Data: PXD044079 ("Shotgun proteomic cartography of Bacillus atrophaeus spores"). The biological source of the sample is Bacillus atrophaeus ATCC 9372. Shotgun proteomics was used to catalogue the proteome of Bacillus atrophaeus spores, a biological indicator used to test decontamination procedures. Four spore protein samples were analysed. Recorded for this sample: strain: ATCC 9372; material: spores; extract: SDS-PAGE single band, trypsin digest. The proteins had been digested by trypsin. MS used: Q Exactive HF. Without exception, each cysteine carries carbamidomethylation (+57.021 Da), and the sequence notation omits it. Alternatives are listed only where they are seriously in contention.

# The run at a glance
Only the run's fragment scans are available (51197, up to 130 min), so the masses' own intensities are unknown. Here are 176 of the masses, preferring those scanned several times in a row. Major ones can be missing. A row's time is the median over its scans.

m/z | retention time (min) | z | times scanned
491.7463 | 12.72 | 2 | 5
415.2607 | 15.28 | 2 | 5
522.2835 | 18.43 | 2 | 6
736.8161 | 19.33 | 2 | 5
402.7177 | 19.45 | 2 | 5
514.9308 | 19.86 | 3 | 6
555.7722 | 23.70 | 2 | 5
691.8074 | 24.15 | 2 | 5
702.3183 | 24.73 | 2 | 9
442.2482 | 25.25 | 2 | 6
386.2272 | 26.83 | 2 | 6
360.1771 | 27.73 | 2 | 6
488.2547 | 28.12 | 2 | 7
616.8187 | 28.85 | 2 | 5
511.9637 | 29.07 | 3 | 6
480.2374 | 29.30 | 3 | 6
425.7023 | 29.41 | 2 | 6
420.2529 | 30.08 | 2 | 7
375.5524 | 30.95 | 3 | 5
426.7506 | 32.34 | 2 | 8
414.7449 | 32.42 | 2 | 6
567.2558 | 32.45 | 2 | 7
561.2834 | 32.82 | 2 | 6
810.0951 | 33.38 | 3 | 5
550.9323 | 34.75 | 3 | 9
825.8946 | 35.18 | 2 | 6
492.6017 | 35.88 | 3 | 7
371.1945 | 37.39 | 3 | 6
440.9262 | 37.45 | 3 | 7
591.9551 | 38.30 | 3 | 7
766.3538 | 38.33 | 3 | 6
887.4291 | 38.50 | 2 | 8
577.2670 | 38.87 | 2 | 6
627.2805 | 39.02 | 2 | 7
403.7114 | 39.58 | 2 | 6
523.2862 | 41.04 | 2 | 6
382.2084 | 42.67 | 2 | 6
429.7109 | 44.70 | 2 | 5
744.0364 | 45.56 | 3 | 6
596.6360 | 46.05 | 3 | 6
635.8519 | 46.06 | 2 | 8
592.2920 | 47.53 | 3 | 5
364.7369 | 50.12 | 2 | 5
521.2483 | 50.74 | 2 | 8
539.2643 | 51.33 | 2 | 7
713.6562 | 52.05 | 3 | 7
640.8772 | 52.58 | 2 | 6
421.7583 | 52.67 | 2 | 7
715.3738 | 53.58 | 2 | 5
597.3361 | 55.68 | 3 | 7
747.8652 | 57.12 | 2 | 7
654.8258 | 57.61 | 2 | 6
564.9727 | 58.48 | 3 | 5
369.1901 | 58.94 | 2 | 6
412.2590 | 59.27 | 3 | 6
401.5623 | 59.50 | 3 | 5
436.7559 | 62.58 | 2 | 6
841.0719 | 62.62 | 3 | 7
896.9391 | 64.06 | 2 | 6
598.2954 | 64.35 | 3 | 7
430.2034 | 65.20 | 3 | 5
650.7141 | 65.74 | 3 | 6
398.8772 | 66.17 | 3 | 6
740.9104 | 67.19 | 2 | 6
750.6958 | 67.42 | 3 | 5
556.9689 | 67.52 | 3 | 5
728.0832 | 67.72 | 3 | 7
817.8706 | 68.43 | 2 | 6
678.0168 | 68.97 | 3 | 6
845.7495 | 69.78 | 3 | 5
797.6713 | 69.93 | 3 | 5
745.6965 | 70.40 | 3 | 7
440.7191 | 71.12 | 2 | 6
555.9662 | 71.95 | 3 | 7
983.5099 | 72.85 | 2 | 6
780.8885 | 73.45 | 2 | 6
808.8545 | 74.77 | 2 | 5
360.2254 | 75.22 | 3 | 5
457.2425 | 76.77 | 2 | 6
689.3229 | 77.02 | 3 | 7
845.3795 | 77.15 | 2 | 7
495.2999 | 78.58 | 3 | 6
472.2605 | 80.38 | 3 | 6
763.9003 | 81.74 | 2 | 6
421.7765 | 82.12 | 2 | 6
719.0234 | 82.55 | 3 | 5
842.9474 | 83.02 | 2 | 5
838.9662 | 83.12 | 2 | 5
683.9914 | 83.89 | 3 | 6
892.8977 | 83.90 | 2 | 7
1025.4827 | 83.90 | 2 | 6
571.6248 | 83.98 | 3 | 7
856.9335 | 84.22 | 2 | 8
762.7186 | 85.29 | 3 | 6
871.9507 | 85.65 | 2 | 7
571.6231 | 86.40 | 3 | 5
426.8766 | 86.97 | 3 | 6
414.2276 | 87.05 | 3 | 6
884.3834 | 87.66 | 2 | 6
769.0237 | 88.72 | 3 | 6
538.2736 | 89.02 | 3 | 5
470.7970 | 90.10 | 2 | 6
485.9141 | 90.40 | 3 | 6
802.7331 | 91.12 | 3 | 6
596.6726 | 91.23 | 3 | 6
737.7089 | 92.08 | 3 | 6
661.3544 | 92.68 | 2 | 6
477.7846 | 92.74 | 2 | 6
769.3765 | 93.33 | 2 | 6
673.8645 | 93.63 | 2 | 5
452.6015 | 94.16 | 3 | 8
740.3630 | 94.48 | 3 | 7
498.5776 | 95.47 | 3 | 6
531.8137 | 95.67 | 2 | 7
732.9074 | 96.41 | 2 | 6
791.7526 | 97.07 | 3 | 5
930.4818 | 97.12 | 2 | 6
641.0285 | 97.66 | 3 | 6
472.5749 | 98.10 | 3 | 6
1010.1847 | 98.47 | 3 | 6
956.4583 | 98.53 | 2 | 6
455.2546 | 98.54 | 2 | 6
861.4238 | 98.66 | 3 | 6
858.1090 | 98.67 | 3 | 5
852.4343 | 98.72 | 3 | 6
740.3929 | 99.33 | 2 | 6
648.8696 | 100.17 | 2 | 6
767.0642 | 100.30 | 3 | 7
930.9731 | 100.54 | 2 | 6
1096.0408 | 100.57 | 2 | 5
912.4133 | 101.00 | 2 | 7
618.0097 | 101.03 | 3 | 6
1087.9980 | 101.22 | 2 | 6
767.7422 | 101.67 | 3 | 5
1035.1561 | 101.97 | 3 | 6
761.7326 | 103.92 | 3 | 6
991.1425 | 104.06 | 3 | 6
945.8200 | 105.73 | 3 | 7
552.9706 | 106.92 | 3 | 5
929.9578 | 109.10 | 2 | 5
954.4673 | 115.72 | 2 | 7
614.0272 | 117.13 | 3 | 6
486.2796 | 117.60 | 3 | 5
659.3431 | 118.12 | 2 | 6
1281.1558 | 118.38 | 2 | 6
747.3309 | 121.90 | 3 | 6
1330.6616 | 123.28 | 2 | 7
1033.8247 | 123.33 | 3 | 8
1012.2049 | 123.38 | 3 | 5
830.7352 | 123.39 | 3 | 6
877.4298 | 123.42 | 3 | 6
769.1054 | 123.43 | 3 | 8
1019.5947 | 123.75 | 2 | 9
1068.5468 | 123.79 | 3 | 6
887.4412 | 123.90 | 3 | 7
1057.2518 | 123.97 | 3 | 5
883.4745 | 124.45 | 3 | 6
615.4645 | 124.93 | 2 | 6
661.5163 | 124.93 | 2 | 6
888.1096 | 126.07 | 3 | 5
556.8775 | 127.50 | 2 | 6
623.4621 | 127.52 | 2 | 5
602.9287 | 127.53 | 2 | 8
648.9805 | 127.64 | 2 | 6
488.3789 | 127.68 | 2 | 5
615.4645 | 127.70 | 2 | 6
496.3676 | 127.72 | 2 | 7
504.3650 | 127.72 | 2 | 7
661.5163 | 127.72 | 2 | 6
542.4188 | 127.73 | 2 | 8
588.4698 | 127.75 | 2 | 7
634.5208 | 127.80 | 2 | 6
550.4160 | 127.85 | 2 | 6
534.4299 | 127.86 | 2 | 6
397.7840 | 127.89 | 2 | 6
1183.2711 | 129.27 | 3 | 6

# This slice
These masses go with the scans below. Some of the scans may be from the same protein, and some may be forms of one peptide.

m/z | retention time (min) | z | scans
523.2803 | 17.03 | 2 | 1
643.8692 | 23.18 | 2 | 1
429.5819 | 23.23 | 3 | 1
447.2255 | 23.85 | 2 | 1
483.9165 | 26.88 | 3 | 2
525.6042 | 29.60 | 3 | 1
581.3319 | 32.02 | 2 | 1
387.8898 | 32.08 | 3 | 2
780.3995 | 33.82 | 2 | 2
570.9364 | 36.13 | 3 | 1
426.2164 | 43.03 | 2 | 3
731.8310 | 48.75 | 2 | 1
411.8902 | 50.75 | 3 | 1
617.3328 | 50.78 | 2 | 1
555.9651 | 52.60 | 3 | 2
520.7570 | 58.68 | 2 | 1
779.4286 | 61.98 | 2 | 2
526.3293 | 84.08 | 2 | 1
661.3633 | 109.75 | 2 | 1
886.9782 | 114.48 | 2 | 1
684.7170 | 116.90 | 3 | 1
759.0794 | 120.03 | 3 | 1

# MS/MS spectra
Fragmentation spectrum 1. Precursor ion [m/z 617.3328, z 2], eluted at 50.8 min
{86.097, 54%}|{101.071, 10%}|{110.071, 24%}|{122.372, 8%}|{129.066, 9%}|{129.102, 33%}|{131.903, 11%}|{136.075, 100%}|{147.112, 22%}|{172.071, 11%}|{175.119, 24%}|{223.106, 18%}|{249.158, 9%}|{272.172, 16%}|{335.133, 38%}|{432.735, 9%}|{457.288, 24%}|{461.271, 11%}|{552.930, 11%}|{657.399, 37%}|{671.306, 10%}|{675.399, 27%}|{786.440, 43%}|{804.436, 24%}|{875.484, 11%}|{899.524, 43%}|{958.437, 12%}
Best match: NGYLESLGKPR (firm, 99%)
Source protein: Flotillin-like protein (BATR1942_13320, A0ABM5M099)
Annotated peaks:
86.097,imm. L/I
136.075,imm. Y
172.071,b2
175.119,y1
272.172,y2
335.133,b3
457.288,y4
657.399,y6
786.440,y7
899.524,y8

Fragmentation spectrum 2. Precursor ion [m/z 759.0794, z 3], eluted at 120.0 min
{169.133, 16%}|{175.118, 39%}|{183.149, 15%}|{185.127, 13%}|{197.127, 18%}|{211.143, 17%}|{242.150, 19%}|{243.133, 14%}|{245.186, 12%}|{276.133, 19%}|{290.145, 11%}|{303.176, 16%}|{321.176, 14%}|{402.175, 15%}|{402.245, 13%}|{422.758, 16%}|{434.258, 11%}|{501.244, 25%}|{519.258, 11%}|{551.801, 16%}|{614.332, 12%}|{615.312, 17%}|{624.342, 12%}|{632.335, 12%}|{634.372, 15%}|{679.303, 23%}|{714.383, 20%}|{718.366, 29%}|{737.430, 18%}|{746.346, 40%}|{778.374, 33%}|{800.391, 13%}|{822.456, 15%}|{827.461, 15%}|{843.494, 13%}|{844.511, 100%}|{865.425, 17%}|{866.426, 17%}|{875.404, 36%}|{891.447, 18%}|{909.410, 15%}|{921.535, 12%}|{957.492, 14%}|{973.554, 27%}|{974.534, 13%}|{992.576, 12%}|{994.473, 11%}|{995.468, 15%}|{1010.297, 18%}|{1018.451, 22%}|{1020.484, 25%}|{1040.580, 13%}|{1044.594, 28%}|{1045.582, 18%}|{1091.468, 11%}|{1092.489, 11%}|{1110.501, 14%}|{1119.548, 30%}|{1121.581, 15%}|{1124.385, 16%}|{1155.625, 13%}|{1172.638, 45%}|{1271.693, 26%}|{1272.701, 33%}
Best match: GGGTFVLPVFQQAEPLSLLSSK (good, 90%)
Source protein: Flotillin-like protein (BATR1942_13320, A0ABM5M099)
Annotated peaks:
321.176,y3
402.175,b5-H2O
422.758,y8++
434.258,y4
501.244,b6-H2O
519.258,b6
614.332,b7-H2O
632.335,b7
634.372,y6
822.456,y15++
844.511,y8
973.554,y9
1044.594,y10
1155.625,y11-NH3
1172.638,y11

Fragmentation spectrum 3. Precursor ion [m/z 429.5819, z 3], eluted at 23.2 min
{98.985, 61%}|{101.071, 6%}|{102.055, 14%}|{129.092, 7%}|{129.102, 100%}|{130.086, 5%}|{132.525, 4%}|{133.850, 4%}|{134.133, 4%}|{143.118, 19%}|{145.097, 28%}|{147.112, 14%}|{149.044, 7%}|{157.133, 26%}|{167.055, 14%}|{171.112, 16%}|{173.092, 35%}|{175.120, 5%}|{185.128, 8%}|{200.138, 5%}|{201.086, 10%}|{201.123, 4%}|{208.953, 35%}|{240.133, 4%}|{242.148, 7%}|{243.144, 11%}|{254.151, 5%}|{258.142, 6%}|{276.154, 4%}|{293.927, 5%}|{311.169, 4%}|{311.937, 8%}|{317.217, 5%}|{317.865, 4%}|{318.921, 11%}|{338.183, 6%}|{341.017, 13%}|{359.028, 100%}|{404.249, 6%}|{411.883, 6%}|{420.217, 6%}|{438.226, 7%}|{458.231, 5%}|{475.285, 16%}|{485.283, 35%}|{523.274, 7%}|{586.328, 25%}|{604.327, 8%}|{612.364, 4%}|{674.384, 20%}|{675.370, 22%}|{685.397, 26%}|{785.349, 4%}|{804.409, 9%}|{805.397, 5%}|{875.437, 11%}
Best match: LKGLAEAEAKEK (firm, 99%)
Source protein: Flotillin-like protein (BATR1942_13320, A0ABM5M099)
Annotated peaks:
102.055,imm. E
129.102,y1-H2O
130.086,y1-NH3
147.112,y1
258.142,y2-H2O
276.154,y2
338.183,y6++
404.249,y3
438.226,y8++
475.285,y4
523.274,y10++
586.328,y5-H2O
604.327,y5
612.364,b6
675.370,y6
804.409,y7
875.437,y8

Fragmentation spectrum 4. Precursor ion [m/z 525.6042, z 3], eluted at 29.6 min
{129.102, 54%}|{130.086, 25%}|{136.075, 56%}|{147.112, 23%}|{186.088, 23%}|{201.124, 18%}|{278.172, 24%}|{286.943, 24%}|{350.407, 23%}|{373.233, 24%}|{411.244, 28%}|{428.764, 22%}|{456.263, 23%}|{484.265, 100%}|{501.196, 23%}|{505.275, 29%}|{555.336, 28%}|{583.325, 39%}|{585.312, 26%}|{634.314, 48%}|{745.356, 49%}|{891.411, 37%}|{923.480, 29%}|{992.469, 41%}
Best match: ARQQVTEQEMQVK (firm, 99%)
Source protein: Flotillin-like protein (BATR1942_13320, A0ABM5M099)
Annotated peaks:
129.102,y1-H2O
130.086,y1-NH3
147.112,y1
456.263,a4
484.265,b4
505.275,y4
583.325,b5
634.314,y5
745.356,y6-NH3
891.411,y7
923.480,b8-H2O
992.469,y8

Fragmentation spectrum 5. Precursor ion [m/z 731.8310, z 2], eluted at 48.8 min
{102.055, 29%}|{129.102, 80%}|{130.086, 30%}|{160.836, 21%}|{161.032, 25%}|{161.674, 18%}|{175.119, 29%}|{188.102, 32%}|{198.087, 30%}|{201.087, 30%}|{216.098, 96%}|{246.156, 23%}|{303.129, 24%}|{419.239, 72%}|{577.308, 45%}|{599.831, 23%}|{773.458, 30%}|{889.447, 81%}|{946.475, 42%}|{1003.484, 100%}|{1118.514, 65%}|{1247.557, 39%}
Best match: NTEDGGPTNGTPFR (firm, 99%)
Source protein: Formimidoylglutamase (BATR1942_17730, A0ABM5M2T2)
Annotated peaks:
102.055,imm. E
175.119,y1
188.102,a2
198.087,b2-H2O
216.098,b2
419.239,y3
577.308,y5
889.447,y8
946.475,y9
1003.484,y10
1118.514,y11
1247.557,y12

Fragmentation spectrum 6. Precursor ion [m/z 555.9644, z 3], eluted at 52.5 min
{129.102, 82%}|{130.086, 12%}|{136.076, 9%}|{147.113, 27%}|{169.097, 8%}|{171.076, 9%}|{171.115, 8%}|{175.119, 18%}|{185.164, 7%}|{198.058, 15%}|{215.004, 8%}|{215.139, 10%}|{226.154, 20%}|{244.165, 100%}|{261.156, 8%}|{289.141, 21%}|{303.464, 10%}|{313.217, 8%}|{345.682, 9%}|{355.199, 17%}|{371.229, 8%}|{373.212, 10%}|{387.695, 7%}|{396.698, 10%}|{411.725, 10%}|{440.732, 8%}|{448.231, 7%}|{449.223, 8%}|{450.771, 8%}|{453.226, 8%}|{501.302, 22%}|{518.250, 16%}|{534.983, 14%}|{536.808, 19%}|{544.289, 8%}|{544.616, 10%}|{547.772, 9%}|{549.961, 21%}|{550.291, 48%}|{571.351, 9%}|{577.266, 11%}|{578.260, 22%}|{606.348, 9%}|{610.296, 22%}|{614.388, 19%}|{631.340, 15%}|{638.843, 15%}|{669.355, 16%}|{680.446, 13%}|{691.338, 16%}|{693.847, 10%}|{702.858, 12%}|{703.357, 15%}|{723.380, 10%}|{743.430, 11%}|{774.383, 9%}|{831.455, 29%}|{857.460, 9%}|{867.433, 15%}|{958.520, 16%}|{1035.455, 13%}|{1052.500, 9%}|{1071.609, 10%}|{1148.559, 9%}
Best match: QSIHELTNELKEPK (firm, 99%)
Source protein: Flotillin-like protein (BATR1942_13320, A0ABM5M099)
Annotated peaks:
129.102,y1-H2O
130.086,y1-NH3
147.113,y1
215.139,int(LT)
226.154,y2-H2O
244.165,y2
289.141,b5-H2O++
345.682,b6-H2O++
355.199,y3-H2O
371.229,int(ELK)
373.212,y3
396.698,b7-NH3++
448.231,b4-H2O
453.226,b8-H2O++
501.302,y4
549.961,prec-H2O+++
550.291,prec-NH3+++
577.266,b5-H2O
578.260,b5-NH3
614.388,y5
669.355,y11++
691.338,b6-NH3
702.858,b12-H2O++
703.357,b12-NH3++
743.430,y6
958.520,y8
1052.500,b9
1071.609,y9
1148.559,b10-NH3

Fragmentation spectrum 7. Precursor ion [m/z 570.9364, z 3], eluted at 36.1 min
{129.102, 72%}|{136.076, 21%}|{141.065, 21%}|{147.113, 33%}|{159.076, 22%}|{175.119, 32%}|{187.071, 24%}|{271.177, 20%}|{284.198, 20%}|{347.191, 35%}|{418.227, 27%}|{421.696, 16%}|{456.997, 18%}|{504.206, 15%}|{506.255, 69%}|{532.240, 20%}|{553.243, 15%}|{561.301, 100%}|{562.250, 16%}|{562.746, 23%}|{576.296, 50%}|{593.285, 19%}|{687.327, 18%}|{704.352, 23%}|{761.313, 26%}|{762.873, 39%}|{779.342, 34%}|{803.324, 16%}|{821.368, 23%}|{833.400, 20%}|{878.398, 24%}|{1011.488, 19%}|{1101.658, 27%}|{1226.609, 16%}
Best match: ADADRYSVEQSAAAEK (firm, 99%)
Source protein: Flotillin-like protein (BATR1942_13320, A0ABM5M099)
Annotated peaks:
129.102,y1-H2O
136.076,imm. Y
147.113,y1
159.076,a2
187.071,b2
347.191,y3
418.227,y4
576.296,y6
687.327,y7-NH3
704.352,y7
761.313,b7-H2O
762.873,y14++
779.342,b7
833.400,y8
878.398,b8

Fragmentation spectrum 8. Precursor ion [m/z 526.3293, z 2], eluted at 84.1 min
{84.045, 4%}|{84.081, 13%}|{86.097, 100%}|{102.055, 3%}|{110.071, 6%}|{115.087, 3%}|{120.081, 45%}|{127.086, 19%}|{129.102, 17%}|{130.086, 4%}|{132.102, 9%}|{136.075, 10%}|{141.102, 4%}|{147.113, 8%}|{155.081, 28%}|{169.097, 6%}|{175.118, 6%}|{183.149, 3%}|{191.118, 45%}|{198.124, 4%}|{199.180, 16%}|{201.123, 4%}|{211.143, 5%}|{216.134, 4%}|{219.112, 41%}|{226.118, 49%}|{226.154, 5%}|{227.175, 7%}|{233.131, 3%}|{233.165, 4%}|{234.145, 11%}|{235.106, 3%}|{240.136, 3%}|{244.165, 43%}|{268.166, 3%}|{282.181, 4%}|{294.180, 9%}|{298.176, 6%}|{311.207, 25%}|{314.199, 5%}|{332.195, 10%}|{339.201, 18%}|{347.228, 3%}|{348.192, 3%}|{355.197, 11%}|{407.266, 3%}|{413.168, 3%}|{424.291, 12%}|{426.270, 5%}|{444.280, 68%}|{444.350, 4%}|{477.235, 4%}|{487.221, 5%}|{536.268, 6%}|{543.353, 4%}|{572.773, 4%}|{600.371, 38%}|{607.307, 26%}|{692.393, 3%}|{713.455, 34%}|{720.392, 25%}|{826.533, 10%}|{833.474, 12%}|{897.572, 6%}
Best match: GPALIGVPLSK (firm, 99%)
Source protein: Formimidoylglutamase (BATR1942_17730, A0ABM5M2T2)
Annotated peaks:
84.081,imm. K-NH3
86.097,imm. L/I
127.086,a2
129.102,y1-H2O
130.086,y1-NH3
141.102,int(PA-CO)
147.113,y1
155.081,b2
169.097,int(PA)
183.149,int(PL-CO)
198.124,a3
199.180,int(LI-CO)
201.123,int(LS)
211.143,int(PL)
216.134,y2-H2O
226.118,b3
227.175,int(LI)
234.145,y2
282.181,int(PAL)
298.176,int(PLS)
311.207,a4
339.201,b4
347.228,y3
426.270,y4-H2O
444.280,y4
543.353,y5
600.371,y6
713.455,y7
826.533,y8
897.572,y9

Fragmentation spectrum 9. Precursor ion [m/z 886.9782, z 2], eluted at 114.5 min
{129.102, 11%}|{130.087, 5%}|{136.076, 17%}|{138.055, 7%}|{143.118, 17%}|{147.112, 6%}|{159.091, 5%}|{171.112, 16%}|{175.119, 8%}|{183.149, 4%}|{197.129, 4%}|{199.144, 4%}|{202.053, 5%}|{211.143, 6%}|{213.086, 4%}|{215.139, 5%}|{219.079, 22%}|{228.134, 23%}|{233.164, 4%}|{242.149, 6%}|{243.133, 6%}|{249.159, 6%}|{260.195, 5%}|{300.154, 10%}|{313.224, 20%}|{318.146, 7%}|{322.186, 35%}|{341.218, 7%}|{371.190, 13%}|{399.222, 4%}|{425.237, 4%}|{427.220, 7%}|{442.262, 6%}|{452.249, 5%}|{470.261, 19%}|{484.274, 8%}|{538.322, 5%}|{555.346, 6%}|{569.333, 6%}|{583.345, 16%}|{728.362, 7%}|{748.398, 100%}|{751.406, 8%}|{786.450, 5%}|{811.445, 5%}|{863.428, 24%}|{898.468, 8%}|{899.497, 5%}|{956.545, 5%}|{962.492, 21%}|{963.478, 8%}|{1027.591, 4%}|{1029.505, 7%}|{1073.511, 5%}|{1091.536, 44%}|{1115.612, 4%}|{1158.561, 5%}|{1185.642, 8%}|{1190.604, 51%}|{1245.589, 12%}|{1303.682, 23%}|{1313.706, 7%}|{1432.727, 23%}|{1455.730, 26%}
Best match: VAGIEIVEVDPTLDFR (firm, 99%)
Source protein: Formimidoylglutamase (BATR1942_17730, A0ABM5M2T2)
Annotated peaks:
143.118,a2
171.112,b2
175.119,y1
197.129,int(TL-H2O)
213.086,int(DP)
215.139,int(TL)
228.134,b3
242.149,int(AGI)
243.133,int(IE)
300.154,int(GIE)
313.224,a4
322.186,y2
341.218,b4
371.190,int(AGIE)
427.220,int(DPTL)
442.262,a5
452.249,b5-H2O
470.261,b5
555.346,a6
583.345,b6
748.398,y6
863.428,y7
962.492,y8
1091.536,y9
1190.604,y10
1303.682,y11
1432.727,y12
Likely co-fragmented peptide: AM[Oxidation]VPLSEMFGYATALR (2+), giving b2 219.079, b3 318.146, y7 751.406, y10 1158.561, y11 1245.589, y13 1455.730

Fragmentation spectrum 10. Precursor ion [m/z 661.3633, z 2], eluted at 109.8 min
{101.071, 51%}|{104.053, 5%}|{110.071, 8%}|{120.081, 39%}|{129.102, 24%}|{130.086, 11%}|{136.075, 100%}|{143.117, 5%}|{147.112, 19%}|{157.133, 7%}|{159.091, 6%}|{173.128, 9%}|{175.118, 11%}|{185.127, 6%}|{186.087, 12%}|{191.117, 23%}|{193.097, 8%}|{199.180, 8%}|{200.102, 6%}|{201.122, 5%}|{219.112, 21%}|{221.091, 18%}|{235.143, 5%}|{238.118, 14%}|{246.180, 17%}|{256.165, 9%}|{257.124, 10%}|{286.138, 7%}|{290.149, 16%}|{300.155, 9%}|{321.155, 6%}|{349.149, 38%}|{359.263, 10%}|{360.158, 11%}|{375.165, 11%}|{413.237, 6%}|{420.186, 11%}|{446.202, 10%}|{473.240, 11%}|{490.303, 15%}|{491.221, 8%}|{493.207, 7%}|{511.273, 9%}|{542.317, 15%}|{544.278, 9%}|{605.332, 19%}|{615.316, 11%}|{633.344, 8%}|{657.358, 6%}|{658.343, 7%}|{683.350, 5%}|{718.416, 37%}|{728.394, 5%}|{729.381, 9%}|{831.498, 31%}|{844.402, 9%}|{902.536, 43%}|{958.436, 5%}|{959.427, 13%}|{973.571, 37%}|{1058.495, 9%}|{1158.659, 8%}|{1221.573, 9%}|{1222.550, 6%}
Best match: YGQAAILDMIVK (firm, 99%)
Source protein: Flotillin-like protein (BATR1942_13320, A0ABM5M099)
Annotated peaks:
101.071,imm. Q
104.053,imm. M
129.102,y1-H2O
130.086,y1-NH3
136.075,imm. Y
147.112,y1
157.133,int(AI-CO)
185.127,int(AI)
186.087,int(GQ)
193.097,a2
200.102,int(QA)
221.091,b2
246.180,y2
256.165,int(AAI)
257.124,int(GQA)
321.155,a3
349.149,b3
359.263,y3
360.158,int(LDM)
413.237,int(AILD)
420.186,b4
473.240,int(ILDM)
490.303,y4
491.221,b5
542.317,y10-H2O++
605.332,y5
718.416,y6
831.498,y7
902.536,y8
973.571,y9
1158.659,y11

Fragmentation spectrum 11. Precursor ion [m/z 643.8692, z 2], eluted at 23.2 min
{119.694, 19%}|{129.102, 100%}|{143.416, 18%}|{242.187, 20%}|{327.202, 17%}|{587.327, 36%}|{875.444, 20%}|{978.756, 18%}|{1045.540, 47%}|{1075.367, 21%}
Best match: LKGLAEAEAKEK (good, 90%)
Source protein: Flotillin-like protein (BATR1942_13320, A0ABM5M099)
Annotated peaks:
129.102,y1-H2O
242.187,b2
587.327,y11++
875.444,y8
1045.540,y10

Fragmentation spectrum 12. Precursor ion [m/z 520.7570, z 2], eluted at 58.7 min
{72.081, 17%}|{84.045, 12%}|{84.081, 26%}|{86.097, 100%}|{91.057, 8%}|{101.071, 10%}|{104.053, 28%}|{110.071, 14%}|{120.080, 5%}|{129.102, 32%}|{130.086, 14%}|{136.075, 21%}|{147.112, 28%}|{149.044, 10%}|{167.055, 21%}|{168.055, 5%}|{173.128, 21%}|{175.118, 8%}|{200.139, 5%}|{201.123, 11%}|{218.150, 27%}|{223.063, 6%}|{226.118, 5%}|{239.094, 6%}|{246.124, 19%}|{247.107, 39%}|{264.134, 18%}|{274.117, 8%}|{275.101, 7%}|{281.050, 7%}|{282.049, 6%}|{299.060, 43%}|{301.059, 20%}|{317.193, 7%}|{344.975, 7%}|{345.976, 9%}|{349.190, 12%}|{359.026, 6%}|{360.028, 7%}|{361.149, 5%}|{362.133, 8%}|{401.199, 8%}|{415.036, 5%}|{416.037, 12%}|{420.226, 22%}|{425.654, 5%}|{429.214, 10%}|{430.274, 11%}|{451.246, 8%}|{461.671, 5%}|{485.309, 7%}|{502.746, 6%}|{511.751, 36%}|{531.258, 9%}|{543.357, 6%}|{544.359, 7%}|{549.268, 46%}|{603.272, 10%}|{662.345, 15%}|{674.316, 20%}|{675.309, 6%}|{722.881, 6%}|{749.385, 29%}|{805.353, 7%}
Best match: QYSIEAMAK (firm, 99%)
Source protein: Flotillin-like protein (BATR1942_13320, A0ABM5M099)
Annotated peaks:
84.045,imm. E-H2O
84.081,imm. K-NH3
86.097,imm. L/I
101.071,a1
104.053,imm. M
129.102,y1-H2O
130.086,y1-NH3
136.075,imm. Y
147.112,y1
200.139,y2-H2O
201.123,y2-NH3
218.150,y2
264.134,a2
274.117,b2-H2O
275.101,b2-NH3
349.190,y3
361.149,b3-H2O
362.133,b3-NH3
401.199,int(SIEA)
420.226,y4
511.751,prec-H2O++
531.258,y5-H2O
549.268,y5
603.272,b5-H2O
662.345,y6
674.316,b6-H2O
749.385,y7
805.353,b7-H2O

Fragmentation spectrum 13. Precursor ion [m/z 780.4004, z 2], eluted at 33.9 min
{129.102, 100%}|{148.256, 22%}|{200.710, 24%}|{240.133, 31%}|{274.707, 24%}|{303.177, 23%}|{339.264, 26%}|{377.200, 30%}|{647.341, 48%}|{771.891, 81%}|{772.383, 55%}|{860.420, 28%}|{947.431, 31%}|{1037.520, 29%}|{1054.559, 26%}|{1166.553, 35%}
Best match: QPIRETSIEEKTE (tentative, 60%)
Source protein: Flotillin-like protein (BATR1942_13320, A0ABM5M099), if the peptide is right
Annotated peaks:
377.200,y3
647.341,b11-H2O++
771.891,prec-NH3++
1037.520,b9-NH3
1054.559,b9
1166.553,b10-NH3

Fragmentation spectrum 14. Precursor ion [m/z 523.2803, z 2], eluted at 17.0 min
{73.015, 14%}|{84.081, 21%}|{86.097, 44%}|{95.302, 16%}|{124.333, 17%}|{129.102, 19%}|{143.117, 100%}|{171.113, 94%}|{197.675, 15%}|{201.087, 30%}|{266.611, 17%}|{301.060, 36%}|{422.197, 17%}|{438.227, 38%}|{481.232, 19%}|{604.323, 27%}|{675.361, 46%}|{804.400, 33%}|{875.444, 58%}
Relative to scan 3, this peptide measures about 241.18 Da lighter. The peaks in common include that scan's y5, y6, y7, y8 and y8++.
Best match: GLAEAEAKEK (good, 90%)
Source protein: Flotillin-like protein (BATR1942_13320, A0ABM5M099)
Annotated peaks:
84.081,imm. K-NH3
86.097,imm. L/I
129.102,y1-H2O
143.117,a2
171.113,b2
201.087,int(AE)
438.227,y8++
604.323,y5
675.361,y6
804.400,y7
875.444,y8

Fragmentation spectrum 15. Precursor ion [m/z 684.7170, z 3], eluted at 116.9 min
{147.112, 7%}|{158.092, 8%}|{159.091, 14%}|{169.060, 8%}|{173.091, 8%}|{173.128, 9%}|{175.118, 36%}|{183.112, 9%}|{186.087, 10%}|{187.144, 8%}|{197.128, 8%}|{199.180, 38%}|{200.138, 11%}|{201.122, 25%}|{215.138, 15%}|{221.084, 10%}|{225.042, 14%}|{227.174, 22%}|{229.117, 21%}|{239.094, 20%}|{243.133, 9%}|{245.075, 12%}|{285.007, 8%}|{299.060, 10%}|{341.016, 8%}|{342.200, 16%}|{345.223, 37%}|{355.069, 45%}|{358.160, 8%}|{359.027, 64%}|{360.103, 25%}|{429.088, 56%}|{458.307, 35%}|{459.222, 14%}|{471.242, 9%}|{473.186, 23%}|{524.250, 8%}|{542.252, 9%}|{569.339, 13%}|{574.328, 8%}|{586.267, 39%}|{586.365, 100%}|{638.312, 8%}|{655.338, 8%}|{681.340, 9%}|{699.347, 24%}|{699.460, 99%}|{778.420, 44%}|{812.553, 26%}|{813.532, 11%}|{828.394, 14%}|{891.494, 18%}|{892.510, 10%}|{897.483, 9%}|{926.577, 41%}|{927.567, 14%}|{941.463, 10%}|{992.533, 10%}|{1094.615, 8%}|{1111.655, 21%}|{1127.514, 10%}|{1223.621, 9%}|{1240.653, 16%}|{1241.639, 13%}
Best match: LLDEDIIEGQNLIQLGIR (firm, 99%)
Source protein: Formimidoylglutamase (BATR1942_17730, A0ABM5M2T2)
Annotated peaks:
158.092,y1-NH3
175.118,y1
186.087,int(GQ)
199.180,a2
201.122,int(LD-CO)
215.138,int(IE-CO)
227.174,b2
229.117,int(LD)
243.133,int(IE)
245.075,int(DE)
342.200,b3
345.223,y3
358.160,int(LDE)
360.103,int(DED)
458.307,y4
471.242,b4
473.186,int(LDED)
569.339,y5-NH3
586.267,b5
586.365,y5
681.340,b6-H2O
699.347,b6
926.577,y8
1094.615,y10-NH3
1111.655,y10

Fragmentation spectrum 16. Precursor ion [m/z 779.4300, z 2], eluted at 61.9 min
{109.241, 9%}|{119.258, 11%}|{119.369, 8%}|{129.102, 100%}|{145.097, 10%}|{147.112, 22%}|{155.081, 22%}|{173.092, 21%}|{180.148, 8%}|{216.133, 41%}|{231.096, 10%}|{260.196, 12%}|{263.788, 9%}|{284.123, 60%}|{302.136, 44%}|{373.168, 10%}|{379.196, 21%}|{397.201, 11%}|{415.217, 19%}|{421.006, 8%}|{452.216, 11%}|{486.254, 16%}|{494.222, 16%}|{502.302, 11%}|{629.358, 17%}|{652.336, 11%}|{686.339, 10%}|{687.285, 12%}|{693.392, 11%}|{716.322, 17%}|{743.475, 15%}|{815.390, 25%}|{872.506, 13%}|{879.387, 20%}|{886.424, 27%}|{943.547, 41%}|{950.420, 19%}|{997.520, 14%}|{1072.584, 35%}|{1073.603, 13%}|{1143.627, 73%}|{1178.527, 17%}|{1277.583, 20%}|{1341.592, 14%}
Best match: ATEIAEAEKLNQLK (firm, 99%)
Source protein: Flotillin-like protein (BATR1942_13320, A0ABM5M099)
Annotated peaks:
129.102,y1-H2O
145.097,a2
147.112,y1
155.081,b2-H2O
173.092,b2
231.096,int(TE)
260.196,y2
284.123,b3-H2O
302.136,b3
397.201,b4-H2O
415.217,b4
486.254,b5
502.302,y4
686.339,b7
693.392,y12++
743.475,y6
815.390,b8
872.506,y7
943.547,y8
1072.584,y9
1143.627,y10

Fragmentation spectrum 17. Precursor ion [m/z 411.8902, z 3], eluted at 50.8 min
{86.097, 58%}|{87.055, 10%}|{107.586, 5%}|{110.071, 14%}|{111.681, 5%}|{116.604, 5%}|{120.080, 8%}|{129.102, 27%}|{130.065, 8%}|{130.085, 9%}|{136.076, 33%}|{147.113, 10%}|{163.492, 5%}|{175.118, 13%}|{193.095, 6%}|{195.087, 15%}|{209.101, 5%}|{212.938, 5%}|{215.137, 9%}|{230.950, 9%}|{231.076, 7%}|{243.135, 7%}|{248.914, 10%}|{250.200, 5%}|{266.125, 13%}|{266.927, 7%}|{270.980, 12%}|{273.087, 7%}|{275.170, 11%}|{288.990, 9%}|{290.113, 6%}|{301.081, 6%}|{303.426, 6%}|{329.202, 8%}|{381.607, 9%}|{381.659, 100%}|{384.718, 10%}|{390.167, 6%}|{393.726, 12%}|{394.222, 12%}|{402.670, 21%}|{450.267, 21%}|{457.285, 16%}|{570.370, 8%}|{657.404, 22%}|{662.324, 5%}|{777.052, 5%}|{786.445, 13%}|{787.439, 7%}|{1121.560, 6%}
The same neutral mass as scan 1, in a different charge state and at about the same time. Shared peaks include that scan's y1, y4, y6 and y7.
Best match: NGYLESLGKPR (firm, 99%)
Source protein: Flotillin-like protein (BATR1942_13320, A0ABM5M099)
Annotated peaks:
86.097,imm. L/I
87.055,a1
136.076,imm. Y
175.118,y1
329.202,y6++
384.718,y7-H2O++
393.726,y7++
450.267,y8++
457.285,y4
570.370,y5
657.404,y6
786.445,y7

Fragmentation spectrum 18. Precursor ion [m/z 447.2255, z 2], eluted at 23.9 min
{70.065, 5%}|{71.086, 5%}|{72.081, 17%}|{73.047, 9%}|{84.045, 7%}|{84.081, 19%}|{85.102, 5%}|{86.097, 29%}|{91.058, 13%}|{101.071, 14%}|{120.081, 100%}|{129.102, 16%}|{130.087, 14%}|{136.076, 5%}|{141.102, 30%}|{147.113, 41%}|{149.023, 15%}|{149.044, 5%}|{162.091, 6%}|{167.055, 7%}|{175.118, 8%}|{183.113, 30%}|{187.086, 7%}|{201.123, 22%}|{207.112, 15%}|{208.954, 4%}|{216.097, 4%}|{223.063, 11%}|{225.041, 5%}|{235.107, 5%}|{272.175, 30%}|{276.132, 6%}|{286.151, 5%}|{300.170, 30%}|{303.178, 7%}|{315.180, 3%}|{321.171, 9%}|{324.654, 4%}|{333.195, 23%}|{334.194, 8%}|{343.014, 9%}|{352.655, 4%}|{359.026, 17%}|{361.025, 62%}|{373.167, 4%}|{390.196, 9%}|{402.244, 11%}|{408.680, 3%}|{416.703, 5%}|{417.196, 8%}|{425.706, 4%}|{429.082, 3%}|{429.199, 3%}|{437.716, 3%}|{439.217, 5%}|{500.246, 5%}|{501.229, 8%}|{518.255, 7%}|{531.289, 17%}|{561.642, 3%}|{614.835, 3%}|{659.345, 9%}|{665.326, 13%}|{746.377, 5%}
Best match: FSQEVQR (firm, 99%)
Source protein: Flotillin-like protein (BATR1942_13320, A0ABM5M099)
Annotated peaks:
72.081,imm. V
84.045,imm. E-H2O
101.071,imm. Q
120.081,imm. F
175.118,y1
207.112,a2
235.107,b2
286.151,y2-NH3
303.178,y2
321.171,y5-H2O++
402.244,y3
531.289,y4
659.345,y5
746.377,y6

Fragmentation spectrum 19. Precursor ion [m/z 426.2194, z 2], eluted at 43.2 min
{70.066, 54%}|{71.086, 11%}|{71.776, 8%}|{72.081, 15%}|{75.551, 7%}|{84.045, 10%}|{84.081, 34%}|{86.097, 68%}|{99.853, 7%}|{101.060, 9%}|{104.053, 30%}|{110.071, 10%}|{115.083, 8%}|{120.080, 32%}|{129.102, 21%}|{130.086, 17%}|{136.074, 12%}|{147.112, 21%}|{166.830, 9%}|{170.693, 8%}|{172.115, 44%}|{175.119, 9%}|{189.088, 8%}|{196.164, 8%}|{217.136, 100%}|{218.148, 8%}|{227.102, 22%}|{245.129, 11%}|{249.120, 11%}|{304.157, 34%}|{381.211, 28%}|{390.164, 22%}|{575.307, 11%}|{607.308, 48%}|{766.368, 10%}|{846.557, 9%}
Best match: MLPEYAK (good, 95%)
Source protein: Flotillin-like protein (BATR1942_13320, A0ABM5M099)
Annotated peaks:
70.066,imm. P
84.045,imm. E-H2O
84.081,imm. K-NH3
86.097,imm. L/I
104.053,imm. M
129.102,y1-H2O
130.086,y1-NH3
136.074,imm. Y
147.112,y1
217.136,a2
218.148,y2
227.102,int(PE)
245.129,b2
304.157,y5++
381.211,y3
390.164,int(PEY)
607.308,y5

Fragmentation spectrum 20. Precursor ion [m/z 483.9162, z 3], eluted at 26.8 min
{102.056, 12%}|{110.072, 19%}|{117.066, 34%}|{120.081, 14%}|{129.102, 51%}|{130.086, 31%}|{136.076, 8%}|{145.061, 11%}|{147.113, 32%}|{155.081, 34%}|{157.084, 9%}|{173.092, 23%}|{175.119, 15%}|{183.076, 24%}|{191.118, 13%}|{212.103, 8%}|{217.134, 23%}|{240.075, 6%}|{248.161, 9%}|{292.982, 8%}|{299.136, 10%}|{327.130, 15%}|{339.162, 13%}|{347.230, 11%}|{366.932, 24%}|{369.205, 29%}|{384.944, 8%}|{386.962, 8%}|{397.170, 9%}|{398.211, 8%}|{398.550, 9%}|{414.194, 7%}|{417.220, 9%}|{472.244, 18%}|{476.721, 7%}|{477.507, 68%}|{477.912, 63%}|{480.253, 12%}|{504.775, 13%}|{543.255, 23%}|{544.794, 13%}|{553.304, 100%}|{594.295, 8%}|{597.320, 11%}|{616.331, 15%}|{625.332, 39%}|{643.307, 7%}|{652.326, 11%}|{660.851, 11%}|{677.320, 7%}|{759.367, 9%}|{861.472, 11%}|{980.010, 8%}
Best match: EAGSPFKDRDVTK (firm, 99%)
Source protein: Formimidoylglutamase (BATR1942_17730, A0ABM5M2T2)
Annotated peaks:
102.056,a1
117.066,int(GS-CO)
120.081,imm. F
129.102,y1-H2O
130.086,y1-NH3
145.061,int(GS)
147.113,y1
173.092,a2
183.076,b2-H2O
248.161,y2
327.130,b4-H2O
347.230,y3
417.220,y11+++
477.912,prec-H2O+++
504.775,y8++
543.255,b10-H2O++
544.794,y9-NH3++
553.304,y9++
616.331,y11-H2O++
625.332,y11++
643.307,b12-H2O++
652.326,b12++
660.851,y12++
861.472,y7

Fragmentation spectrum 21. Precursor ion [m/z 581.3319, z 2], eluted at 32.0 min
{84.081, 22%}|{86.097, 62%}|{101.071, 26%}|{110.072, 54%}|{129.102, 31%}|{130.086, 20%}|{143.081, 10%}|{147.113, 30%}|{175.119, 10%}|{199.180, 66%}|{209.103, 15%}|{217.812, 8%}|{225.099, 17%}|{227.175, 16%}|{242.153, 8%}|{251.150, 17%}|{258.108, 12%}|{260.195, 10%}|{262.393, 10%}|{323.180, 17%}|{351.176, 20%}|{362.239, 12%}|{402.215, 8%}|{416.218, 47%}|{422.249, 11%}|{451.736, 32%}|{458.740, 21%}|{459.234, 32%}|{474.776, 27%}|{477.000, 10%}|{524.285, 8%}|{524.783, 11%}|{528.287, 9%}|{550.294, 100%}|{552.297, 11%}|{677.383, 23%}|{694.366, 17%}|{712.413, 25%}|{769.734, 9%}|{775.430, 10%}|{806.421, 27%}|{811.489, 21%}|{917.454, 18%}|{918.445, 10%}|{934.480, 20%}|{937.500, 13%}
Best match: AAAHVMLHALK (firm, 99%)
Source protein: Formimidoylglutamase (BATR1942_17730, A0ABM5M2T2)
Annotated peaks:
84.081,imm. K-NH3
86.097,imm. L/I
110.072,imm. H
129.102,y1-H2O
130.086,y1-NH3
143.081,b2
147.113,y1
260.195,y2
323.180,a4
351.176,b4
416.218,b8++
451.736,b9++
474.776,y8++
694.366,b7
712.413,y6
811.489,y7

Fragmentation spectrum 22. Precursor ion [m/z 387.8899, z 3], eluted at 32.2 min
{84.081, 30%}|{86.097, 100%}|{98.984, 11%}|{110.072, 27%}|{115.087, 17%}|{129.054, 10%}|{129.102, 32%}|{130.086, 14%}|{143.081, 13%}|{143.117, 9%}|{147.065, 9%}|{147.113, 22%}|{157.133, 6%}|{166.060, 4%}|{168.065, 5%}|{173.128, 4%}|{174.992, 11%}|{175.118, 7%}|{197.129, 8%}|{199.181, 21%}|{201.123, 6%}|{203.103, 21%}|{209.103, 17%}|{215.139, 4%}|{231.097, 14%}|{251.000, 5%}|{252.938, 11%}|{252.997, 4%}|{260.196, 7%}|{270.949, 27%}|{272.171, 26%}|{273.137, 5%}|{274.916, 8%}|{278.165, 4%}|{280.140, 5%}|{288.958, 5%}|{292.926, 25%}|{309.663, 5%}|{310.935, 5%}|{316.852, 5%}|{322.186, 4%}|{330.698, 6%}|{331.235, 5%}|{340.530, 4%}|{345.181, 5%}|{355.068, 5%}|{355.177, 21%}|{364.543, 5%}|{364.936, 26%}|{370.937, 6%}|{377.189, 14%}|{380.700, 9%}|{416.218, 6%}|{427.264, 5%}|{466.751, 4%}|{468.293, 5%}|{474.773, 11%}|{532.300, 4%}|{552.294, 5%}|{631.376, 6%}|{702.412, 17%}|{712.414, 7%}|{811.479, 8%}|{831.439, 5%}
Same neutral mass as scan 21, at another charge and at about the same time. Shared peaks include scan 21's b2, b8++, y1, y2, y6, y7 and y8++.
Best match: AAAHVMLHALK (firm, 99%)
Source protein: Formimidoylglutamase (BATR1942_17730, A0ABM5M2T2)
Annotated peaks:
84.081,imm. K-NH3
86.097,imm. L/I
110.072,imm. H
115.087,a2
129.102,y1-H2O
130.086,y1-NH3
143.081,b2
147.113,y1
260.196,y2
280.140,int(AAH)
316.852,y8+++
322.186,int(LHA)
331.235,y3
340.530,y9+++
416.218,b8++
468.293,y4
474.773,y8++
712.414,y6
811.479,y7
831.439,b8

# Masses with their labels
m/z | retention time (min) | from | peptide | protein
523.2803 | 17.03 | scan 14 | GLAEAEAKEK | Flotillin-like protein (A0ABM5M099)
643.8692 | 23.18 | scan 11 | LKGLAEAEAKEK | Flotillin-like protein (A0ABM5M099)
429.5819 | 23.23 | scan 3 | LKGLAEAEAKEK | Flotillin-like protein (A0ABM5M099)
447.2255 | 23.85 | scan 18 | FSQEVQR | Flotillin-like protein (A0ABM5M099)
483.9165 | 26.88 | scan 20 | EAGSPFKDRDVTK | Formimidoylglutamase (A0ABM5M2T2)
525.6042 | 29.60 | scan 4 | ARQQVTEQEMQVK | Flotillin-like protein (A0ABM5M099)
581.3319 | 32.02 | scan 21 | AAAHVMLHALK | Formimidoylglutamase (A0ABM5M2T2)
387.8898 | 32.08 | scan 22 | AAAHVMLHALK | Formimidoylglutamase (A0ABM5M2T2)
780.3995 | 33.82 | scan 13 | QPIRETSIEEKTE (uncertain) | Flotillin-like protein (A0ABM5M099), if the peptide is right
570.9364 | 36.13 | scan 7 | ADADRYSVEQSAAAEK | Flotillin-like protein (A0ABM5M099)
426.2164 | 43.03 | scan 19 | MLPEYAK | Flotillin-like protein (A0ABM5M099)
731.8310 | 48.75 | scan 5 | NTEDGGPTNGTPFR | Formimidoylglutamase (A0ABM5M2T2)
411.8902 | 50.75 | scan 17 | NGYLESLGKPR | Flotillin-like protein (A0ABM5M099)
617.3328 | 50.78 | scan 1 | NGYLESLGKPR | Flotillin-like protein (A0ABM5M099)
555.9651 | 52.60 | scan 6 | QSIHELTNELKEPK | Flotillin-like protein (A0ABM5M099)
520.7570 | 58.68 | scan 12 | QYSIEAMAK | Flotillin-like protein (A0ABM5M099)
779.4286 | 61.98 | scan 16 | ATEIAEAEKLNQLK | Flotillin-like protein (A0ABM5M099)
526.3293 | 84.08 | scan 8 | GPALIGVPLSK | Formimidoylglutamase (A0ABM5M2T2)
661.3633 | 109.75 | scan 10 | YGQAAILDMIVK | Flotillin-like protein (A0ABM5M099)
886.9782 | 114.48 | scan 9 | VAGIEIVEVDPTLDFR | Formimidoylglutamase (A0ABM5M2T2)
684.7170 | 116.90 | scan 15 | LLDEDIIEGQNLIQLGIR | Formimidoylglutamase (A0ABM5M2T2)
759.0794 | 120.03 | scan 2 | GGGTFVLPVFQQAEPLSLLSSK | Flotillin-like protein (A0ABM5M099)

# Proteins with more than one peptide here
- Scans 1, 2, 3, 4, 6, 7, 10, 11, 12, 14, 16, 17, 18 and 19: 12 peptides of Flotillin-like protein (BATR1942_13320, A0ABM5M099). These scans cover residues 62-83, 162-168, 193-203, 241-254, 280-292, 322-337, 348-356, 386-397, 405-423 and 490-503 of its 516 residues. Scan 13 may belong here too.
- Scans 5, 8, 9, 15, 20, 21 and 22: 6 peptides of Formimidoylglutamase (BATR1942_17730, A0ABM5M2T2). These scans cover residues 9-21, 36-46, 157-170, 172-189, 280-295 and 301-311 of its 324 residues.